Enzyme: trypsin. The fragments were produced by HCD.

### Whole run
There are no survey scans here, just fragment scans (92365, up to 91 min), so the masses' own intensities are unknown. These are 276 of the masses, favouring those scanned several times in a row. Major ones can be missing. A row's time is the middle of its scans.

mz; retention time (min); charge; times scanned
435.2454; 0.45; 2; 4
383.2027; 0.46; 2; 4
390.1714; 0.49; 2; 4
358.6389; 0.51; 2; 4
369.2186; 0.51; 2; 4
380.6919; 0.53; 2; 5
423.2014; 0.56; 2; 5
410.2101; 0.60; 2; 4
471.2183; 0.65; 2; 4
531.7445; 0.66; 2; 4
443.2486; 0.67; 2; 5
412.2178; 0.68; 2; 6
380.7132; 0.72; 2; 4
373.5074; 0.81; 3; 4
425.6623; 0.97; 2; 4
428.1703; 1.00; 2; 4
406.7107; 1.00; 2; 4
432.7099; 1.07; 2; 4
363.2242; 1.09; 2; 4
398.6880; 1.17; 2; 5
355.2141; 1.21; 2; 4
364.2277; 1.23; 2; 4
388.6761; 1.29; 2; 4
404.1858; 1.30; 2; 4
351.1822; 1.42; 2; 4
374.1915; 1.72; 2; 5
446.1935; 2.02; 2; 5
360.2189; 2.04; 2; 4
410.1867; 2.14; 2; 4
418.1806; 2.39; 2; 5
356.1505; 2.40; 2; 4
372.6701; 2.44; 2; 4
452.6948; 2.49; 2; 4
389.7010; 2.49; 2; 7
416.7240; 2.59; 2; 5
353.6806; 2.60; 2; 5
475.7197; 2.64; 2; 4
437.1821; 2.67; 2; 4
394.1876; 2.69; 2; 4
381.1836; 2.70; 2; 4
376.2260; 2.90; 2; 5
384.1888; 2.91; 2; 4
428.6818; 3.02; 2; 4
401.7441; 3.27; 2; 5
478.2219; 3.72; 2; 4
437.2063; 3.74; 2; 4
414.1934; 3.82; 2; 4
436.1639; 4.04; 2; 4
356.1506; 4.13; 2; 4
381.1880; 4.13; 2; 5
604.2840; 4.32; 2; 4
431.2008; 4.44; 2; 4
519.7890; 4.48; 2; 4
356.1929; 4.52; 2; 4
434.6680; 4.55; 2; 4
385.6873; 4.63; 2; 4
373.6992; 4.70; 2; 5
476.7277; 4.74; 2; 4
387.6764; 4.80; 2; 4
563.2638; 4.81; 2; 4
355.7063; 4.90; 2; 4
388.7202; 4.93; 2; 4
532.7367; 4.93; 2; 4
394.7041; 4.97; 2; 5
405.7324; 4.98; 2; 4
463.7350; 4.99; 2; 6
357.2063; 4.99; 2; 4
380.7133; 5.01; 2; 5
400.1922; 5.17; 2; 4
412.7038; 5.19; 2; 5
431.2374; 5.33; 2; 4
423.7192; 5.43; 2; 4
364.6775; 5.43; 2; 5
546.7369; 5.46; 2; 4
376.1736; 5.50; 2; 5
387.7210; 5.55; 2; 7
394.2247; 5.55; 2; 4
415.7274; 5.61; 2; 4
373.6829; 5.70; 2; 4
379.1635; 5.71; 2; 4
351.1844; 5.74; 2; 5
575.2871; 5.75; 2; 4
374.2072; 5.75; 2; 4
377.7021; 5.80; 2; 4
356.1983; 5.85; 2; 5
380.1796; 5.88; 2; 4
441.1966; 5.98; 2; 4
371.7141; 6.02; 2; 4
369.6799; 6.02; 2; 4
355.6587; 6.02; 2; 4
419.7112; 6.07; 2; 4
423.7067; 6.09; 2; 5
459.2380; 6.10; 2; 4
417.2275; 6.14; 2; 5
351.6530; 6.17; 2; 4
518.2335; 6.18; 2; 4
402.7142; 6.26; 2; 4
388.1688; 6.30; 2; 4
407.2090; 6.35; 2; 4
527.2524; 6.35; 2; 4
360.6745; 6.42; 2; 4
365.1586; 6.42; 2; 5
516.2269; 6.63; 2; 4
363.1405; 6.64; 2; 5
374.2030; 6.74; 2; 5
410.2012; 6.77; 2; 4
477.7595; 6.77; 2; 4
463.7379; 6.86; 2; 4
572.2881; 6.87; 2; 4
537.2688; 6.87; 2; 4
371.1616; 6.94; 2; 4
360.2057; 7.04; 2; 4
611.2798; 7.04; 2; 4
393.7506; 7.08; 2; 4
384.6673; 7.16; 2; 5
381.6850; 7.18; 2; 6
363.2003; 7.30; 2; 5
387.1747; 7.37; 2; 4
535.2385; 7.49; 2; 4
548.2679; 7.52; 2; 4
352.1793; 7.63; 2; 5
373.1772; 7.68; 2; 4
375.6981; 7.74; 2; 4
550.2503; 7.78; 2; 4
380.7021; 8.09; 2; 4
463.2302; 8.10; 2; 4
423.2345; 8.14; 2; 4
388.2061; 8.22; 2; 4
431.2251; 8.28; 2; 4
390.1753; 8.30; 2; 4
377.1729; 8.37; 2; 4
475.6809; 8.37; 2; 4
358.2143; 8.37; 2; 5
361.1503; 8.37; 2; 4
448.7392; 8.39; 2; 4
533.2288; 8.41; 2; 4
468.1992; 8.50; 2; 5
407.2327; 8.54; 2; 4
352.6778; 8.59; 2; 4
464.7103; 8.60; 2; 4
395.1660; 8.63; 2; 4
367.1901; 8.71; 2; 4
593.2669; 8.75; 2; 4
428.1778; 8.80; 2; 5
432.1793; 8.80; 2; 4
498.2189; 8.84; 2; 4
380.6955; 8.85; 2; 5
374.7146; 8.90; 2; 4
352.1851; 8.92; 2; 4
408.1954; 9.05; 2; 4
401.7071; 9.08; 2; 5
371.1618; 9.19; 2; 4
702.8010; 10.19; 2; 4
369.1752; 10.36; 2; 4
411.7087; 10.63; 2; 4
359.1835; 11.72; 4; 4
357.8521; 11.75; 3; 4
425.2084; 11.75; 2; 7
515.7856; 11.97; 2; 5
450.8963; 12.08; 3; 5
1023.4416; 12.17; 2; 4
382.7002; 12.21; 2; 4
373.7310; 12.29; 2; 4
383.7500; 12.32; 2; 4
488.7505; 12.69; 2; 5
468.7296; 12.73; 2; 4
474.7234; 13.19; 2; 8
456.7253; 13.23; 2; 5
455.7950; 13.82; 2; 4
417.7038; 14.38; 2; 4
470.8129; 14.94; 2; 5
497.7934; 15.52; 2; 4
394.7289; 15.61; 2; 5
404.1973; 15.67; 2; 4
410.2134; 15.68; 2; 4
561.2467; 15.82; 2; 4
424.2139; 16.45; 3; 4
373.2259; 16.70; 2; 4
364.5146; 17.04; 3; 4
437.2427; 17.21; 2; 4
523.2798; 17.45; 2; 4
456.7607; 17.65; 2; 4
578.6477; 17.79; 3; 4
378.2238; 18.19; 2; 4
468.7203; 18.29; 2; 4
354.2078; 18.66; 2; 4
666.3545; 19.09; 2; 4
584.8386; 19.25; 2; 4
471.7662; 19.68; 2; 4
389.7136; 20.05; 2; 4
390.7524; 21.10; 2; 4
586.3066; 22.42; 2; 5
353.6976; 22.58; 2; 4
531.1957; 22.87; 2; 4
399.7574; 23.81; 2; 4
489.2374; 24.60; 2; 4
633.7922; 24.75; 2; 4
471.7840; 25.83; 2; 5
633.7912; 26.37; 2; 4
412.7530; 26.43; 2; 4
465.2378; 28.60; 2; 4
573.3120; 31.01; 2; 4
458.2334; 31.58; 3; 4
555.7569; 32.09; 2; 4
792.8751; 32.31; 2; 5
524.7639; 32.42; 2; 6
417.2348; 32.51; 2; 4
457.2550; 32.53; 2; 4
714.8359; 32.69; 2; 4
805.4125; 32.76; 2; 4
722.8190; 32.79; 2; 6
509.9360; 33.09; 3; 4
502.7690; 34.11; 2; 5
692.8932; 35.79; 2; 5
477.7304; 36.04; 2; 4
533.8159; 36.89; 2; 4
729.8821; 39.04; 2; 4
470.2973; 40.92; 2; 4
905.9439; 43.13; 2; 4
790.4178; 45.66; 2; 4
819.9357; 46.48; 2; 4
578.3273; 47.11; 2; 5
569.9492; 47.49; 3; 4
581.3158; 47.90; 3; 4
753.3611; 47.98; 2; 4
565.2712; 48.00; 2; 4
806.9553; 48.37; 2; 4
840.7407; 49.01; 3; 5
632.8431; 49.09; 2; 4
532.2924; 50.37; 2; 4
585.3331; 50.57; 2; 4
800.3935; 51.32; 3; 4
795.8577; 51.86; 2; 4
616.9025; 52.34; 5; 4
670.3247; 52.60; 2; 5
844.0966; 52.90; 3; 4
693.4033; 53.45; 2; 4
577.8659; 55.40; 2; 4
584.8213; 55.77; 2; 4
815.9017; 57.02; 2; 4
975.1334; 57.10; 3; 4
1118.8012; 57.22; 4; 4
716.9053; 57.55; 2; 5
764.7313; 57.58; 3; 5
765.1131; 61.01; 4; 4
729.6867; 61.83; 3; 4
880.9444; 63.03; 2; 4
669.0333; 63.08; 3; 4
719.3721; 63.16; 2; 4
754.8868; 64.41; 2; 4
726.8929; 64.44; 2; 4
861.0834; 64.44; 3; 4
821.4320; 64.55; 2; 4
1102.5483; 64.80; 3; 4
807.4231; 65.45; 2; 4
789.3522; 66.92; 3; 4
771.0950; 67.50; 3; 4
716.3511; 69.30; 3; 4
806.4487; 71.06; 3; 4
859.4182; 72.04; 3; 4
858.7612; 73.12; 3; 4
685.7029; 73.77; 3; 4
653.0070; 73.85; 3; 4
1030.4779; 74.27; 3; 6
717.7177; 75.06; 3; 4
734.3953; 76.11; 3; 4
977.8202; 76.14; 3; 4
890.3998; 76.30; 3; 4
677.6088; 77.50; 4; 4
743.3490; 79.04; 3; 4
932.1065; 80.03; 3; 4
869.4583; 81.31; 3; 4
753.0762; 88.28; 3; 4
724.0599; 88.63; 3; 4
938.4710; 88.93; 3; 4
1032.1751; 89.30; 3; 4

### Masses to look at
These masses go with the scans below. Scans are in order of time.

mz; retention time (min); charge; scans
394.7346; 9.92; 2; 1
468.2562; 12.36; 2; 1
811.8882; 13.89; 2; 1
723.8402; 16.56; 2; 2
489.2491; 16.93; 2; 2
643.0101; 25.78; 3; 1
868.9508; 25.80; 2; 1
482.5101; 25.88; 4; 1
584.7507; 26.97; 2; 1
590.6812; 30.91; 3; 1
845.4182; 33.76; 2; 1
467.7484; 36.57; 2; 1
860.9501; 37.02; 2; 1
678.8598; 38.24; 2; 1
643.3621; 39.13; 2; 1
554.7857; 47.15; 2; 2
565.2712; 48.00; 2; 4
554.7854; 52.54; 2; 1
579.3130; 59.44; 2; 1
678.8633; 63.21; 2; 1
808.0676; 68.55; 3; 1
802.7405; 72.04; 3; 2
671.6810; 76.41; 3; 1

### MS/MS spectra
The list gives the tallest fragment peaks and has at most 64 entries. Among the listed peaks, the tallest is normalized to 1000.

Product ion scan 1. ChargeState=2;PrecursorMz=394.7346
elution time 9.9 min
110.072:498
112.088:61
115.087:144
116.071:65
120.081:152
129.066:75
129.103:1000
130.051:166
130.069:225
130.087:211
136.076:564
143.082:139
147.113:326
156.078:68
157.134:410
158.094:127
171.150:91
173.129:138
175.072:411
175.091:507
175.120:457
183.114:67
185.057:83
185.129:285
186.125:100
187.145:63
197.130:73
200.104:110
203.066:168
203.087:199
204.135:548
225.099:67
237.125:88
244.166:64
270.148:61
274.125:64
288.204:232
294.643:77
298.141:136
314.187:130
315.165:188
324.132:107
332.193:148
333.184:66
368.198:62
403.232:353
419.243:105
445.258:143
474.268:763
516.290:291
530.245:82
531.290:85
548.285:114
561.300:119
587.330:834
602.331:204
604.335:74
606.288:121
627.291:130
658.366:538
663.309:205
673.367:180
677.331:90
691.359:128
Likeliest peptide: IAAGNGVGK as its M+2 isotope 0.90
Fragment assignments: 129.103 -> y1-H2O, 474.268 -> y5, 204.135 -> y2, 157.134 -> a2, 147.113 -> y1, 185.129 -> b2, 130.087 -> y1-NH3, 602.331 -> y7, 673.367 -> y8, 200.104 -> internal AAG, 186.125 -> y2-H2O, 531.290 -> y6

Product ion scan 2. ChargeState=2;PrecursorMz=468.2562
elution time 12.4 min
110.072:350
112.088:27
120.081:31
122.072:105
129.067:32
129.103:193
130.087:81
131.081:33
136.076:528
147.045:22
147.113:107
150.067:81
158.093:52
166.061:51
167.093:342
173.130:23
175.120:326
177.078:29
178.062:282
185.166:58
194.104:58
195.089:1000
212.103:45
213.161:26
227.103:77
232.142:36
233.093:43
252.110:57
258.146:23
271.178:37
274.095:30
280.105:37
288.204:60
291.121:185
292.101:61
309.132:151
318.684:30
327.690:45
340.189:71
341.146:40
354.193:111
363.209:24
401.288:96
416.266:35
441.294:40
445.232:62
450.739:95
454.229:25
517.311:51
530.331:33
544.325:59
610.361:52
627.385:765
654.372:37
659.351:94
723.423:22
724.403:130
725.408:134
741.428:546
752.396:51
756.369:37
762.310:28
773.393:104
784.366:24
Likeliest peptide: GHNPEIIR 0.99
Fragment assignments: 195.089 -> b2, 627.385 -> y5, 741.428 -> y6, 110.072 -> imm(H), 167.093 -> a2, 175.120 -> y1, 291.121 -> b3-H2O, 309.132 -> b3, 724.403 -> y6-NH3, 401.288 -> y3, 227.103 -> internal PE, 340.189 -> internal PEI, 292.101 -> b3-NH3, 288.204 -> y2, 252.110 -> internal HN, 158.093 -> y1-NH3, 610.361 -> y5-NH3, 212.103 -> internal NP, 341.146 -> internal NPE, 271.178 -> y2-NH3, 530.331 -> y4, 177.078 -> b2-H2O, 112.088 -> imm(R-NH3), 454.229 -> internal NPEI, 723.423 -> y6-H2O
Another precursor seems to contribute: YNDQQLR, 2+, precursor 468.73. Ions: 416.266 -> y3, 544.325 -> y4, 659.351 -> y5, 773.393 -> y6

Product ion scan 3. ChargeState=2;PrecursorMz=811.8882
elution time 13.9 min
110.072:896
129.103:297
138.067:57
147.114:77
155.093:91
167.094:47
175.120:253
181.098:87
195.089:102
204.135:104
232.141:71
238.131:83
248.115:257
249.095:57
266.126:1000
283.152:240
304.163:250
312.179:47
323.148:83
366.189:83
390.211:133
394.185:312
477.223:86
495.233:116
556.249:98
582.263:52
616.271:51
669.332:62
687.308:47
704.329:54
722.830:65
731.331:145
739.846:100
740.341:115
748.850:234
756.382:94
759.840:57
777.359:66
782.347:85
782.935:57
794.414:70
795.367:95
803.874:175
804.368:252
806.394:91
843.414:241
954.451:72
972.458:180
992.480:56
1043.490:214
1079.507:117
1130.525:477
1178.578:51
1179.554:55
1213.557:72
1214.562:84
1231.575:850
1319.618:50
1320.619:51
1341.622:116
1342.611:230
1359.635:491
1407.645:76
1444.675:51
Likeliest peptide: SKGGDVSWHIHDER 0.99
Fragment assignments: 110.072 -> imm(H), 175.120 -> y1, 304.163 -> y2, 1079.507 -> y8, 556.249 -> y4, 806.394 -> y6, 1407.645 -> y12, 954.451 -> b9, 669.332 -> y5, 992.480 -> y7, 704.329 -> y12++, 1178.578 -> y9, 1320.619 -> b12 iso1, 1319.618 -> b12

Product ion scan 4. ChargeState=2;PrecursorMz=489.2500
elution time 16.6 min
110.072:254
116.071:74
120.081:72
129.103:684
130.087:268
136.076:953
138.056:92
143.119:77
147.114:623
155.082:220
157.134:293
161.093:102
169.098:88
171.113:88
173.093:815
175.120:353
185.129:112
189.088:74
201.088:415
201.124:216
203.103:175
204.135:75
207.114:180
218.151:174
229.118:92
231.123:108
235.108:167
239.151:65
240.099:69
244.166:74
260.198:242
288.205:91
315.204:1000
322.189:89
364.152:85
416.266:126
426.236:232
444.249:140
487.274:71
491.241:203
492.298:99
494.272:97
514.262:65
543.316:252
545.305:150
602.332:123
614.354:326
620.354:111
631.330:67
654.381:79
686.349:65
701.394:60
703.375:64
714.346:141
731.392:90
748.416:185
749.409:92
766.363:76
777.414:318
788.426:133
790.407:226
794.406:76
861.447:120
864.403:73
Likeliest peptide: AEYAVEPAK 0.99
Fragment assignments: 315.204 -> y3, 136.076 -> imm(Y), 173.093 -> a2, 129.103 -> y1-H2O, 147.114 -> y1, 201.088 -> b2, 614.354 -> y6, 777.414 -> y7, 130.087 -> y1-NH3, 543.316 -> y5, 426.236 -> y4-H2O, 201.124 -> y2-NH3, 207.114 -> internal YA-CO, 218.151 -> y2, 235.108 -> internal YA, 444.249 -> y4, 229.118 -> internal VE, 171.113 -> internal AV, 169.098 -> internal PA, 364.152 -> b3, 143.119 -> internal AV-CO
Another precursor seems to contribute: TSSGVEGIAR, 2+, precursor 488.76. Ions: 175.120 -> y1, 189.088 -> b2, 416.266 -> y4, 545.305 -> y5, 701.394 -> y7, 788.426 -> y8

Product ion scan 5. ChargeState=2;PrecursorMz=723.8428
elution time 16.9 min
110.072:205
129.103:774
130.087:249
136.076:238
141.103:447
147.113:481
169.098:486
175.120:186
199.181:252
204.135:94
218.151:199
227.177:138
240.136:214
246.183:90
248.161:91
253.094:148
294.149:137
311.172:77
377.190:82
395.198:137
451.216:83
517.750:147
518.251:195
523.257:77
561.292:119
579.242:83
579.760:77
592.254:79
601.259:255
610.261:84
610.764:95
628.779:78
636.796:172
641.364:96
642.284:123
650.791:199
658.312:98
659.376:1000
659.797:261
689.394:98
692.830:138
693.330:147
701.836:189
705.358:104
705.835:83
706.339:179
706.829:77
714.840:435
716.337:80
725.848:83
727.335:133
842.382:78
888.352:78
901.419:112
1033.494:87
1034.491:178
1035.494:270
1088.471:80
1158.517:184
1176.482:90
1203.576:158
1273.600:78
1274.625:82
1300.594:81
Likeliest peptide: not identified

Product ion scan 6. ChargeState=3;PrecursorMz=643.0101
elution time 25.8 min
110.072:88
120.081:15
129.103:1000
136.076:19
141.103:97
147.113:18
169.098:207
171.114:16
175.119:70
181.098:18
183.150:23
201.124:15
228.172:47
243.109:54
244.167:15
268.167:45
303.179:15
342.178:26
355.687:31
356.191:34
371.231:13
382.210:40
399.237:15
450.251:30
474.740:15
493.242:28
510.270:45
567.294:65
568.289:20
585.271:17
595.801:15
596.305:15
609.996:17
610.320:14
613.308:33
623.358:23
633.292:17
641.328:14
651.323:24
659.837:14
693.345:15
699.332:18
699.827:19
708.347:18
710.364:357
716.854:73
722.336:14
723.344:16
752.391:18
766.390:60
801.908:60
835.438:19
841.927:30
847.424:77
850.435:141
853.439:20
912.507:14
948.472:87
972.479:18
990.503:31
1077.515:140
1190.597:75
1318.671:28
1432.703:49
Likeliest peptide: VKPAVNQIETHPYFQR 0.99
Fragment assignments: 710.364 -> y5, 169.098 -> internal PA, 850.435 -> y14++, 1077.515 -> y8, 141.103 -> internal PA-CO, 110.072 -> imm(H), 948.472 -> y7, 847.424 -> y6, 1190.597 -> y9, 716.854 -> y11++, 175.119 -> y1, 567.294 -> y14+++, 766.390 -> y12++, 801.908 -> y13++, 243.109 -> internal NQ, 1432.703 -> y11, 228.172 -> b2, 510.270 -> internal PAVNQ, 268.167 -> internal PAV, 382.210 -> internal PAVN, 613.308 -> y4, 355.687 -> y5++, 841.927 -> y14-NH3++, 450.251 -> y3, 342.178 -> internal VNQ, 651.323 -> y10-NH3++, 623.358 -> internal PAVNQI, 136.076 -> imm(Y), 708.347 -> y11-NH3++, 171.114 -> internal AV, 693.345 -> y5-NH3, 596.305 -> y9++ iso1, 595.801 -> y9++, 303.179 -> y2, 474.740 -> y7++, 120.081 -> imm(F), 659.837 -> y10++

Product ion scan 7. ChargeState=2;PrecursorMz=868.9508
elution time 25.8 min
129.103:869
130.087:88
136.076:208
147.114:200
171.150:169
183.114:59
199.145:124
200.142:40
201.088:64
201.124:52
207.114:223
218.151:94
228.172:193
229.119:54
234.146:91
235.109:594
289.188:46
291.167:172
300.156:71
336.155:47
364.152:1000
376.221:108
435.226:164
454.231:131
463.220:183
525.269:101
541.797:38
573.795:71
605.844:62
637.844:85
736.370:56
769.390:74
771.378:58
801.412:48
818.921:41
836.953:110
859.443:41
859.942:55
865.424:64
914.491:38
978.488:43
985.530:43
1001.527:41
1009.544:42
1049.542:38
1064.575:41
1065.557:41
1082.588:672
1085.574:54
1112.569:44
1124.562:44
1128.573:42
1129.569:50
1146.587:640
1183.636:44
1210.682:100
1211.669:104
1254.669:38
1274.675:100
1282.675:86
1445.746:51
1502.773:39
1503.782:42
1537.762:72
Likeliest peptide: YAEVKPALENM[Oxidation]VSAAK 0.99
Fragment assignments: 364.152 -> b3, 129.103 -> y1-H2O, 1082.588 -> y11-CH4SO, 1146.587 -> y11, 235.109 -> b2, 207.114 -> a2, 136.076 -> imm(Y), 147.114 -> y1, 228.172 -> internal VK, 463.220 -> b4, 435.226 -> a4, 836.953 -> precursor-CH4SO++, 376.221 -> y4, 525.269 -> y10++, 1274.675 -> y12, 1210.682 -> y12-CH4SO, 218.151 -> y2, 130.087 -> y1-NH3, 637.844 -> y12++, 300.156 -> internal AEV, 573.795 -> y11++, 201.088 -> internal AE, 605.844 -> y12-CH4SO++, 736.370 -> y7, 859.942 -> precursor-H2O++, 229.119 -> internal EV, 201.124 -> y2-NH3, 1129.569 -> y11-NH3, 801.412 -> y8-CH4SO, 336.155 -> a3, 289.188 -> y3, 978.488 -> y9, 985.530 -> y10-CH4SO, 1128.573 -> y11-H2O, 1001.527 -> b9, 200.142 -> y2-H2O, 914.491 -> y9-CH4SO, 541.797 -> y11-CH4SO++, 1049.542 -> y10

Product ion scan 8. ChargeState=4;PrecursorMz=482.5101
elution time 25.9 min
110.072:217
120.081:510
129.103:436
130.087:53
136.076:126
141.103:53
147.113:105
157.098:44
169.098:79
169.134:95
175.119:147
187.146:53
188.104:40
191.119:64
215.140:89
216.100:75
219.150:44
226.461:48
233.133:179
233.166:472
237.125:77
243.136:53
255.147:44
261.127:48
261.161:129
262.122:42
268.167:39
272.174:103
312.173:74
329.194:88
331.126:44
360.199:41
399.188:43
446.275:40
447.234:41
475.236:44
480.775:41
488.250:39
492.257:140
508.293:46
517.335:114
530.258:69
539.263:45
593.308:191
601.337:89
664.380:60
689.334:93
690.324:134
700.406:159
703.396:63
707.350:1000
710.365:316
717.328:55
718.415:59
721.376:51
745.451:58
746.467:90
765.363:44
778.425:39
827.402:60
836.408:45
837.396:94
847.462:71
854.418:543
Likeliest peptide: VKPAVNQIETHPYFQR 0.60; else another sequence or form 0.40
Fragment assignments: 120.081 -> imm(F), 710.365 -> y5, 110.072 -> imm(H), 175.119 -> y1, 136.076 -> imm(Y), 530.258 -> y8-H2O++, 539.263 -> y8++

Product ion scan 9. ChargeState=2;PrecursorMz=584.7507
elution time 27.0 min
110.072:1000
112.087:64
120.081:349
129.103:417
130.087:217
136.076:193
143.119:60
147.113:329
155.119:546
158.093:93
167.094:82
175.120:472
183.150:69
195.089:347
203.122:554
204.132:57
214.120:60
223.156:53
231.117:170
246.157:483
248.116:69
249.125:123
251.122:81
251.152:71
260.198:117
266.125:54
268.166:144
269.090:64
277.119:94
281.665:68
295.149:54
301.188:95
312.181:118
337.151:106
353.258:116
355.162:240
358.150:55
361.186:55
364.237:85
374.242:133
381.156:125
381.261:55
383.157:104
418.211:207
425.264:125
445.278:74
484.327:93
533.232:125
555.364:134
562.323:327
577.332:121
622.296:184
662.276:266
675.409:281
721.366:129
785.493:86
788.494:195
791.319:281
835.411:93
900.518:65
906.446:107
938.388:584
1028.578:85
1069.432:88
Likeliest peptide: VMFEEDGDAR 0.99
Fragment assignments: 938.388 -> y8, 203.122 -> a2, 246.157 -> y2, 175.120 -> y1, 120.081 -> imm(F), 791.319 -> y7, 662.276 -> y6, 418.211 -> y4, 231.117 -> b2, 533.232 -> y5, 158.093 -> y1-NH3, 1069.432 -> y9, 112.087 -> imm(R-NH3), 361.186 -> y3

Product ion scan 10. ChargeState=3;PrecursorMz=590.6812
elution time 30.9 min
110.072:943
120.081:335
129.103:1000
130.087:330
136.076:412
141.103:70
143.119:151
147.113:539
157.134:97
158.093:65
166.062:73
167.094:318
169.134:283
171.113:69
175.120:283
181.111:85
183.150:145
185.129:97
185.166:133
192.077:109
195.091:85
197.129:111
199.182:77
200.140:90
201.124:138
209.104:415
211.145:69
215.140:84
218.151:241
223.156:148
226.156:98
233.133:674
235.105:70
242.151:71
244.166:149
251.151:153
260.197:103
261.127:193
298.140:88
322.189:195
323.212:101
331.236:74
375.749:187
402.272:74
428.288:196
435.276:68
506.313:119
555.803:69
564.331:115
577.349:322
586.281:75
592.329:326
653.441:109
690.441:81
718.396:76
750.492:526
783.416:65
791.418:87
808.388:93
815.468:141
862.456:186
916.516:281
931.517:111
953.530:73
Likeliest peptide: AHLLAALQSDPPKPIAK 0.99
Fragment assignments: 129.103 -> y1-H2O, 110.072 -> imm(H), 147.113 -> y1, 750.492 -> y7, 209.104 -> b2, 130.087 -> y1-NH3, 577.349 -> b6, 218.151 -> y2, 428.288 -> y4, 322.189 -> b3, 375.749 -> y7++, 201.124 -> y2-NH3, 506.313 -> b5, 653.441 -> y6, 323.212 -> internal PPK, 200.140 -> y2-H2O, 181.111 -> a2, 331.236 -> y3, 435.276 -> b4

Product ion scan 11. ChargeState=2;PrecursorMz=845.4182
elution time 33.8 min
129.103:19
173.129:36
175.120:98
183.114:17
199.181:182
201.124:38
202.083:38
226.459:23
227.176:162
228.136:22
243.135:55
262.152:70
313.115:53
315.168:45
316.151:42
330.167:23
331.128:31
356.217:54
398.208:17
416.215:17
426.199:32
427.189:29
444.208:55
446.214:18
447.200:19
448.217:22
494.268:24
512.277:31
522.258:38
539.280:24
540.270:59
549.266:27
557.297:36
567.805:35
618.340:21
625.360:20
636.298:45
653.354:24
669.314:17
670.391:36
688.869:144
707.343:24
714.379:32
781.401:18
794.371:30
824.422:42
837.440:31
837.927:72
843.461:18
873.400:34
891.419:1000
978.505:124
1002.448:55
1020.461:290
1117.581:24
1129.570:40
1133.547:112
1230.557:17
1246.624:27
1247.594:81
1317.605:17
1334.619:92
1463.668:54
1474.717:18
Likeliest peptide: LLESNLEPSASTGESR 0.75; else another sequence or form 0.25
Fragment assignments: 891.419 -> y9, 1020.461 -> y10, 199.181 -> a2, 227.176 -> b2, 1133.547 -> y11, 175.120 -> y1, 1334.619 -> y13, 1247.594 -> y12, 262.152 -> y2, 540.270 -> b5-NH3, 243.135 -> internal LE, 444.208 -> internal LESN, 1002.448 -> y10-H2O, 356.217 -> b3, 1463.668 -> y14, 313.115 -> internal ESN-H2O, 636.298 -> y6, 315.168 -> internal SNL, 202.083 -> internal SN, 557.297 -> b5, 873.400 -> y9-H2O, 331.128 -> internal ESN, 794.371 -> y8, 549.266 -> y5, 653.354 -> b6-NH3, 539.280 -> b5-H2O, 707.343 -> y7, 330.167 -> internal LES, 448.217 -> y4, 228.136 -> internal NL, 446.214 -> y9++, 1317.605 -> y13-NH3, 1230.557 -> y12-NH3

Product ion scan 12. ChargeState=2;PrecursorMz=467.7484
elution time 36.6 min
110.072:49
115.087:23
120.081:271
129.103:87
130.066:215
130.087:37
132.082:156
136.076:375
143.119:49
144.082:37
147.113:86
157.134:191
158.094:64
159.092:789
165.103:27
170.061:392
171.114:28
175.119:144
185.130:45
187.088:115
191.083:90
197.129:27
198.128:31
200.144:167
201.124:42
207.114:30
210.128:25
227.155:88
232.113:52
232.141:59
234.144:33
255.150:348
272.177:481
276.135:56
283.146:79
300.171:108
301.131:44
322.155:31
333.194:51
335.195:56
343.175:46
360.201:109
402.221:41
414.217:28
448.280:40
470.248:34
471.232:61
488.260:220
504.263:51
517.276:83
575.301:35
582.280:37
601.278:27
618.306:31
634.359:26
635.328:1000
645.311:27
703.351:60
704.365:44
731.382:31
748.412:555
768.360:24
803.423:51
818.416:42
Likeliest peptide: WLFQQGR 0.99
Fragment assignments: 635.328 -> y5, 159.092 -> imm(W), 748.412 -> y6, 272.177 -> a2, 120.081 -> imm(F), 488.260 -> y4, 175.119 -> y1, 360.201 -> y3, 300.171 -> b2, 517.276 -> internal LFQQ, 158.094 -> y1-NH3, 471.232 -> y4-NH3, 232.141 -> y2, 276.135 -> internal FQ, 343.175 -> y3-NH3, 575.301 -> b4, 470.248 -> y4-H2O, 731.382 -> y6-NH3, 618.306 -> y5-NH3

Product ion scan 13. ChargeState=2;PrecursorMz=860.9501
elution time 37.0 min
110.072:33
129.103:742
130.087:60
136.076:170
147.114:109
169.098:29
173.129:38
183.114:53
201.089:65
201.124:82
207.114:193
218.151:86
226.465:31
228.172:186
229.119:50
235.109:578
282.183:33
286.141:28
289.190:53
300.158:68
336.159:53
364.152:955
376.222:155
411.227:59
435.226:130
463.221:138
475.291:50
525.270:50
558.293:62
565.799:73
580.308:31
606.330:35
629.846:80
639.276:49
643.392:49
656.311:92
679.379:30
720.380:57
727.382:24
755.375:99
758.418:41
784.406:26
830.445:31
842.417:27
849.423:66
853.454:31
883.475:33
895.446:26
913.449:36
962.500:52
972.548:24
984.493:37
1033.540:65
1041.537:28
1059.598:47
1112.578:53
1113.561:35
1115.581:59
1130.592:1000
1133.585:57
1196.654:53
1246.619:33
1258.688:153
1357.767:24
Relative to scan 7, the neutral mass is about 16.00 Da lighter. The peaks in common include that scan's b2, b3, b4, y1, y2, y3 and y4. Moved by the same mass, divided by the ion's charge: that scan's y7 to 720.380, y9 to 962.500, y10 to 1033.540, y11 to 1130.592, y11++ to 565.799.
Likeliest peptide: YAEVKPALENMVSAAK 0.99
Fragment assignments: 1130.592 -> y11, 364.152 -> b3, 129.103 -> y1-H2O, 235.109 -> b2, 207.114 -> a2, 228.172 -> internal VK, 136.076 -> imm(Y), 376.222 -> y4, 1258.688 -> y12, 463.221 -> b4, 435.226 -> a4, 147.114 -> y1, 656.311 -> internal PALENM, 218.151 -> y2, 201.124 -> y2-NH3, 629.846 -> y12++, 565.799 -> y11++, 300.158 -> internal AEV, 849.423 -> y8, 201.089 -> internal AE, 1033.540 -> y10, 558.293 -> b10++, 130.087 -> y1-NH3, 411.227 -> internal PALE, 1115.581 -> b10, 720.380 -> y7, 1112.578 -> y11-H2O, 336.159 -> a3, 289.190 -> y3, 962.500 -> y9, 525.270 -> internal PALEN, 475.291 -> y5, 229.119 -> internal EV, 1113.561 -> y11-NH3, 606.330 -> y6, 1246.619 -> b11, 282.183 -> internal PAL, 679.379 -> y13++, 169.098 -> internal PA, 1357.767 -> y13

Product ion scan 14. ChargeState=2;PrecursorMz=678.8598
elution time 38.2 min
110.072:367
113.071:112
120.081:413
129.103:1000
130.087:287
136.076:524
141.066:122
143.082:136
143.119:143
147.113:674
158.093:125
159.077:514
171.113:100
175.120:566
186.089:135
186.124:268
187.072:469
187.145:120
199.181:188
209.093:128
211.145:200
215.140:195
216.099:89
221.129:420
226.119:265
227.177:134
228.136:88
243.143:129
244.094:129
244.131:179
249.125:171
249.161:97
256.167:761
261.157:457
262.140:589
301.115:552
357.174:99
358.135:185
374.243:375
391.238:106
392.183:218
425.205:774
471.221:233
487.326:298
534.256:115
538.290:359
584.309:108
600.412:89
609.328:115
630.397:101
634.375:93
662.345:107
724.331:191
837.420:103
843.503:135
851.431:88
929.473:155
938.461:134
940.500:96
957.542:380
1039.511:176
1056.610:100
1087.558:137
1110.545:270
Likeliest peptide: DANVNDQIILNK 0.99
Fragment assignments: 129.103 -> y1-H2O, 147.113 -> y1, 301.115 -> b3, 159.077 -> a2, 187.072 -> b2, 261.157 -> y2, 957.542 -> y8, 374.243 -> y3, 487.326 -> y4, 130.087 -> y1-NH3, 471.221 -> internal NDQI, 358.135 -> internal NDQ, 244.131 -> y2-NH3, 843.503 -> y7, 1056.610 -> y9, 600.412 -> y5

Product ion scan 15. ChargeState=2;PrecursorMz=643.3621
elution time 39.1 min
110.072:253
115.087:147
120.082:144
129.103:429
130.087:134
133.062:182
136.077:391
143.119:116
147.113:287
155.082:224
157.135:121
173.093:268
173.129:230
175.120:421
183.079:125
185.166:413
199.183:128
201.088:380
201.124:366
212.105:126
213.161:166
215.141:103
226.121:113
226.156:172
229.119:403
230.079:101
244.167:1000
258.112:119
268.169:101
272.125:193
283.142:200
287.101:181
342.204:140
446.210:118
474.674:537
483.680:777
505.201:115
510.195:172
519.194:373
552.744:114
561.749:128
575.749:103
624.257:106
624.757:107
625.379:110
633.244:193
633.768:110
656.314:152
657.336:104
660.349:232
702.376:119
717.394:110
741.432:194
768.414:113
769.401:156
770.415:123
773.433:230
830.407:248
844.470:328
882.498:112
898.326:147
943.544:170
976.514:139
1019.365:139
Likeliest peptide: EVIVALANSNVR as its M+1 isotope 0.80; else NARKGPSSSRPK as its M+1 isotope 0.05; else another sequence or form 0.15
Fragment assignments for the first candidate: 175.120 -> y1, 229.119 -> b2, 201.124 -> a2, 844.470 -> y8, 660.349 -> y6, 773.433 -> y7, 943.544 -> y9, 342.204 -> b3

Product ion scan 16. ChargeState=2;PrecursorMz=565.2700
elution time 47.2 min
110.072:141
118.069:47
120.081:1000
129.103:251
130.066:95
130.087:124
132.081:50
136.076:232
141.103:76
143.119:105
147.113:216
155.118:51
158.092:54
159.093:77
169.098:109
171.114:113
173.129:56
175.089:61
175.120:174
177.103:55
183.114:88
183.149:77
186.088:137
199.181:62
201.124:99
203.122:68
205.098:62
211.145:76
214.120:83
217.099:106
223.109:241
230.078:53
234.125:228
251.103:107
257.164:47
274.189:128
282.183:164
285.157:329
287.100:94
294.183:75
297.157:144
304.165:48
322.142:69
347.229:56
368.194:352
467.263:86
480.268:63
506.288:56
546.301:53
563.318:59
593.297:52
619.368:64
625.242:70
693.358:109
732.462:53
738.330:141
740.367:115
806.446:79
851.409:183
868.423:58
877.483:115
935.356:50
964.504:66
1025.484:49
Likeliest peptide: NFQFMDSIK 0.99
Fragment assignments: 120.081 -> imm(F), 129.103 -> y1-H2O, 234.125 -> a2, 147.113 -> y1, 851.409 -> y7-NH3, 297.157 -> y5++, 130.087 -> y1-NH3, 740.367 -> y6, 868.423 -> y7, 347.229 -> y3, 593.297 -> y5

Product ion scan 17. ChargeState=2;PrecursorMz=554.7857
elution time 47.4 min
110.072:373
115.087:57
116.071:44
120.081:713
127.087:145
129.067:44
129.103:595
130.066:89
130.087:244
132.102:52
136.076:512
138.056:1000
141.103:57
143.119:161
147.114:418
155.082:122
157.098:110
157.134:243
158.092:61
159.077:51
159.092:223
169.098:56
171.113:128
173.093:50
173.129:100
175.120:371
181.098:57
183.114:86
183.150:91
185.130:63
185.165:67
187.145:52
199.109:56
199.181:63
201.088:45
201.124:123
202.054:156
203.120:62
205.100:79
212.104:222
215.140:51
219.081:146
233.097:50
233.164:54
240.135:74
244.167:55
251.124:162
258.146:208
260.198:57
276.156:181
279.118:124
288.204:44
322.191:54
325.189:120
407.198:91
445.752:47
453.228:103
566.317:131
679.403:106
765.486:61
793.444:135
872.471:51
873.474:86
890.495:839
Likeliest peptide: AM[Oxidation]PNILMFR 0.99
Fragment assignments: 890.495 -> y7, 120.081 -> imm(F), 175.120 -> y1, 219.081 -> b2, 793.444 -> y6, 566.317 -> y4, 155.082 -> b2-CH4SO, 325.189 -> internal PNI, 679.403 -> y5, 453.228 -> y3, 873.474 -> y7-NH3, 158.092 -> y1-NH3, 322.191 -> y2, 445.752 -> y7++

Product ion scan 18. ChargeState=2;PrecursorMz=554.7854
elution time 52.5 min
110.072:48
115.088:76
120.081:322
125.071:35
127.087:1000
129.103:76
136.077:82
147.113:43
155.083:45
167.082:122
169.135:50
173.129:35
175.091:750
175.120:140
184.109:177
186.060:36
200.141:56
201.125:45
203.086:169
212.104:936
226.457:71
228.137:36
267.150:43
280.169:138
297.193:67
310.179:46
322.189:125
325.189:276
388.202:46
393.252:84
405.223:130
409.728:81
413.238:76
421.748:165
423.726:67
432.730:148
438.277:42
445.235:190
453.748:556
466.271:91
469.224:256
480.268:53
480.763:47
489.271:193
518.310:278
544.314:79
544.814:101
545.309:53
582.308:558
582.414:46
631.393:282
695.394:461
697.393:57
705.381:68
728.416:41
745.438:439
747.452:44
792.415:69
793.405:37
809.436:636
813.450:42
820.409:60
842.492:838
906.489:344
Likeliest peptide: AMPNILM[Oxidation]FR 0.99
Fragment assignments: 842.492 -> y7-CH4SO, 175.091 -> a2, 809.436 -> y6, 582.308 -> y4, 453.748 -> y7++, 695.394 -> y5, 745.438 -> y6-CH4SO, 906.489 -> y7, 120.081 -> imm(F), 631.393 -> y5-CH4SO, 518.310 -> y4-CH4SO, 325.189 -> internal PNI, 469.224 -> y3, 445.235 -> y7-NH3++, 203.086 -> b2, 421.748 -> y7-CH4SO++, 175.120 -> y1, 405.223 -> y6++, 322.189 -> y2, 792.415 -> y6-NH3

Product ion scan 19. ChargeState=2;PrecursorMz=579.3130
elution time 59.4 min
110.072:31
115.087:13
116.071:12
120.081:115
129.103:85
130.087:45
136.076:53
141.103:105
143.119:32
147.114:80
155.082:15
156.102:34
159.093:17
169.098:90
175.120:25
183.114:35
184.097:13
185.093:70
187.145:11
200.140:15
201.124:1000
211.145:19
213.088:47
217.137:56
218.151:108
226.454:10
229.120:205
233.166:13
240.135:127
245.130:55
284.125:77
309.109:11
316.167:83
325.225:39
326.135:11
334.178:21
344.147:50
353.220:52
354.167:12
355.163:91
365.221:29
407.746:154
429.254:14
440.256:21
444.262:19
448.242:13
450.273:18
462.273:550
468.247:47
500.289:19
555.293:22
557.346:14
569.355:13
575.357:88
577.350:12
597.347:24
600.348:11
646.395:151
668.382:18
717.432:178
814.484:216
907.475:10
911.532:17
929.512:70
Likeliest peptide: DIDPAALPFAK 0.99
Fragment assignments: 201.124 -> a2, 462.273 -> y4, 814.484 -> y8, 229.120 -> b2, 717.432 -> y7, 407.746 -> y8++, 646.395 -> y6, 240.135 -> internal PAA, 120.081 -> imm(F), 218.151 -> y2, 141.103 -> internal PA-CO, 355.163 -> internal DPAA, 169.098 -> internal PA, 575.357 -> y5, 129.103 -> y1-H2O, 316.167 -> internal PFA, 147.114 -> y1, 284.125 -> internal DPA, 185.093 -> internal DP-CO, 929.512 -> y9, 217.137 -> internal PF-CO, 245.130 -> internal PF, 353.220 -> internal PAAL, 344.147 -> b3, 213.088 -> internal DP, 130.087 -> y1-NH3, 365.221 -> y3, 444.262 -> y4-H2O, 211.145 -> internal LP, 450.273 -> internal PAALP, 200.140 -> y2-H2O, 429.254 -> internal ALPF, 326.135 -> b3-H2O

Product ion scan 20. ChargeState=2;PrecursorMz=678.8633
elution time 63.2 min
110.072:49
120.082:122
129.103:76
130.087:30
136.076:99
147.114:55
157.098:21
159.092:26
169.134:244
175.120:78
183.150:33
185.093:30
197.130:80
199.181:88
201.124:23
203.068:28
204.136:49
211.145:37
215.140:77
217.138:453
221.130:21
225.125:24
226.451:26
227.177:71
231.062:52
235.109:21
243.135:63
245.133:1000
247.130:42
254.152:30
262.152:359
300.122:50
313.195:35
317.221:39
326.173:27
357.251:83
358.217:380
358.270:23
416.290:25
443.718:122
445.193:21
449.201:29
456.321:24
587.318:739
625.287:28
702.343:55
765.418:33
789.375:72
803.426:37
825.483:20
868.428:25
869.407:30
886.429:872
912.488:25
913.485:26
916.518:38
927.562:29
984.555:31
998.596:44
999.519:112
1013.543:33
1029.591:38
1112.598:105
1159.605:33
Likeliest peptide: LMLLPSDPLDSR 0.99
Fragment assignments: 245.133 -> b2, 886.429 -> y8, 587.318 -> y5, 217.138 -> a2, 358.217 -> b3, 262.152 -> y2, 443.718 -> y8++, 999.519 -> y9, 1112.598 -> y10, 199.181 -> internal LL-CO, 175.120 -> y1, 789.375 -> y7, 227.177 -> internal LL, 702.343 -> y6, 300.122 -> internal PSD, 211.145 -> internal LP, 183.150 -> internal LP-CO, 185.093 -> internal PS, 869.407 -> y8-NH3, 625.287 -> internal PSDPLD, 203.068 -> internal SD, 326.173 -> internal DPL, 157.098 -> internal PS-CO

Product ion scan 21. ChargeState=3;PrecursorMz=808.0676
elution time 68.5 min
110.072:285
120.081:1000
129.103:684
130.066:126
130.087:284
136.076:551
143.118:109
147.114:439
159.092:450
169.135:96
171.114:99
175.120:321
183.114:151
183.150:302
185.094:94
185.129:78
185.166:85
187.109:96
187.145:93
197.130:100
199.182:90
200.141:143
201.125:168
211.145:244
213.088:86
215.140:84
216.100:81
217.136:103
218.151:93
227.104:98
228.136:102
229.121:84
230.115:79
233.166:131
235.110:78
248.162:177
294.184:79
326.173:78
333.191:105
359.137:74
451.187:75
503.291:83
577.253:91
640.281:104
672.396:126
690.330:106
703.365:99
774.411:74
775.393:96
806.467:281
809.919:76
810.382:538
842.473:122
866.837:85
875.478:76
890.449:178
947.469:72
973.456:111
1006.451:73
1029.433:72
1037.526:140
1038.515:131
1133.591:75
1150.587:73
Likeliest peptide: GTPM[Oxidation]RPGPIDAYLFSLIDEDAK 0.90
Fragment assignments: 120.081 -> imm(F), 129.103 -> y1-H2O, 136.076 -> imm(Y), 810.382 -> b8, 147.114 -> y1, 130.087 -> y1-NH3, 890.449 -> y8, 201.125 -> y2-NH3, 200.141 -> y2-H2O, 1037.526 -> y9, 1038.515 -> b10, 690.330 -> y6, 228.136 -> a3, 218.151 -> y2, 577.253 -> y5, 326.173 -> internal PID, 1133.591 -> y10-NH3, 1150.587 -> y10

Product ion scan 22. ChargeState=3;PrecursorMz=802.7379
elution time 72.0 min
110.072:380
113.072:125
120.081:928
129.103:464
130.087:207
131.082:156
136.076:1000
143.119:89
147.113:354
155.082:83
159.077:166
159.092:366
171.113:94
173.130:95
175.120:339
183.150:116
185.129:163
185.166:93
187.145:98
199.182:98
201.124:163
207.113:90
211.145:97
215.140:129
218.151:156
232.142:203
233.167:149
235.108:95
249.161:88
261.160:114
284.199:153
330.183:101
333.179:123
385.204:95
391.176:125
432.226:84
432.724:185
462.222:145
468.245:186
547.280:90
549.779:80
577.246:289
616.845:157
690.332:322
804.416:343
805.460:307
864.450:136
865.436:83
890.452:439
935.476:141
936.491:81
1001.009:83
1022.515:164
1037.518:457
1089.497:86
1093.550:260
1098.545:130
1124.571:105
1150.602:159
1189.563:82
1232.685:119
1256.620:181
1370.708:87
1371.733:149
Compared with scan 21, this peptide measures about 15.99 Da lighter. The peaks in common include scan 21's y1, y2, y5, y6, y8, y9 and y10. Moved by the same mass: scan 21's b10 to 1022.515.
Likeliest peptide: GTPMRPGPIDAYLFSLIDEDAK 0.99
Fragment assignments: 136.076 -> imm(Y), 120.081 -> imm(F), 129.103 -> y1-H2O, 1037.518 -> y9, 890.452 -> y8, 147.113 -> y1, 690.332 -> y6, 577.246 -> y5, 1093.550 -> b11, 130.087 -> y1-NH3, 1256.620 -> b12, 159.077 -> b2, 1022.515 -> b10, 201.124 -> y2-NH3, 1150.602 -> y10, 131.082 -> a2, 218.151 -> y2, 233.167 -> internal LF-CO, 462.222 -> y4, 333.179 -> y3, 183.150 -> internal PI-CO, 261.160 -> internal LF, 1124.571 -> y20++, 211.145 -> internal PI, 235.108 -> internal AY, 385.204 -> internal PMR, 207.113 -> internal AY-CO, 547.280 -> b11++, 155.082 -> internal PG

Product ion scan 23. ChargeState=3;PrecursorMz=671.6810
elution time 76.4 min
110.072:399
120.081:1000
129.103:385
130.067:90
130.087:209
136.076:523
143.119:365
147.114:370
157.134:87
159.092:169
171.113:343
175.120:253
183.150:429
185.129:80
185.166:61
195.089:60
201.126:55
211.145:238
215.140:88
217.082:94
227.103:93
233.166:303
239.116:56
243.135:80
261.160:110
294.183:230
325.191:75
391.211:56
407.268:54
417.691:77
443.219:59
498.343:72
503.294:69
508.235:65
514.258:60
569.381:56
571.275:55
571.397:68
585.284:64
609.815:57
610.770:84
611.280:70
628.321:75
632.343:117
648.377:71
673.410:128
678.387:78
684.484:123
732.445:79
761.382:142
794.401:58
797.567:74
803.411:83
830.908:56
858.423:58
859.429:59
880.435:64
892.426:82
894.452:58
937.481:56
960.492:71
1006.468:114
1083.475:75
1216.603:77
Likeliest peptide: AVIDDVLAPLNMEEITNR 0.99
Fragment assignments: 143.119 -> a2, 171.113 -> b2, 175.120 -> y1, 761.382 -> y6, 632.343 -> y5, 1006.468 -> y8, 892.426 -> y7, 1216.603 -> y10, 503.294 -> y4, 514.258 -> b5

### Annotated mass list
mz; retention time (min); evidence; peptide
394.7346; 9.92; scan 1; IAAGNGVGK as its M+2 isotope
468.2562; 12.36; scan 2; GHNPEIIR
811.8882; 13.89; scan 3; SKGGDVSWHIHDER
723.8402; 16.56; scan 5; no label
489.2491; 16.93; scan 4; AEYAVEPAK
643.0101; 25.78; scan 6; VKPAVNQIETHPYFQR
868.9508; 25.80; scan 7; YAEVKPALENM[Oxidation]VSAAK
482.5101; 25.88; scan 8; VKPAVNQIETHPYFQR (uncertain)
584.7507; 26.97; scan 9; VMFEEDGDAR
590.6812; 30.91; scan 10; AHLLAALQSDPPKPIAK
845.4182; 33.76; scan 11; LLESNLEPSASTGESR (uncertain)
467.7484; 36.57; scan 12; WLFQQGR
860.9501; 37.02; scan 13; YAEVKPALENMVSAAK
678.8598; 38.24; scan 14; DANVNDQIILNK
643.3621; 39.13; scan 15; EVIVALANSNVR as its M+1 isotope (uncertain)
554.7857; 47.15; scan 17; AM[Oxidation]PNILMFR
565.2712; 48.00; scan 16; NFQFMDSIK
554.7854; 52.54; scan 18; AMPNILM[Oxidation]FR
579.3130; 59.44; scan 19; DIDPAALPFAK
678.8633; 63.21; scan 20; LMLLPSDPLDSR
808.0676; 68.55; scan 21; GTPM[Oxidation]RPGPIDAYLFSLIDEDAK
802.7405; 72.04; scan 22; GTPMRPGPIDAYLFSLIDEDAK
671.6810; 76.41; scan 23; AVIDDVLAPLNMEEITNR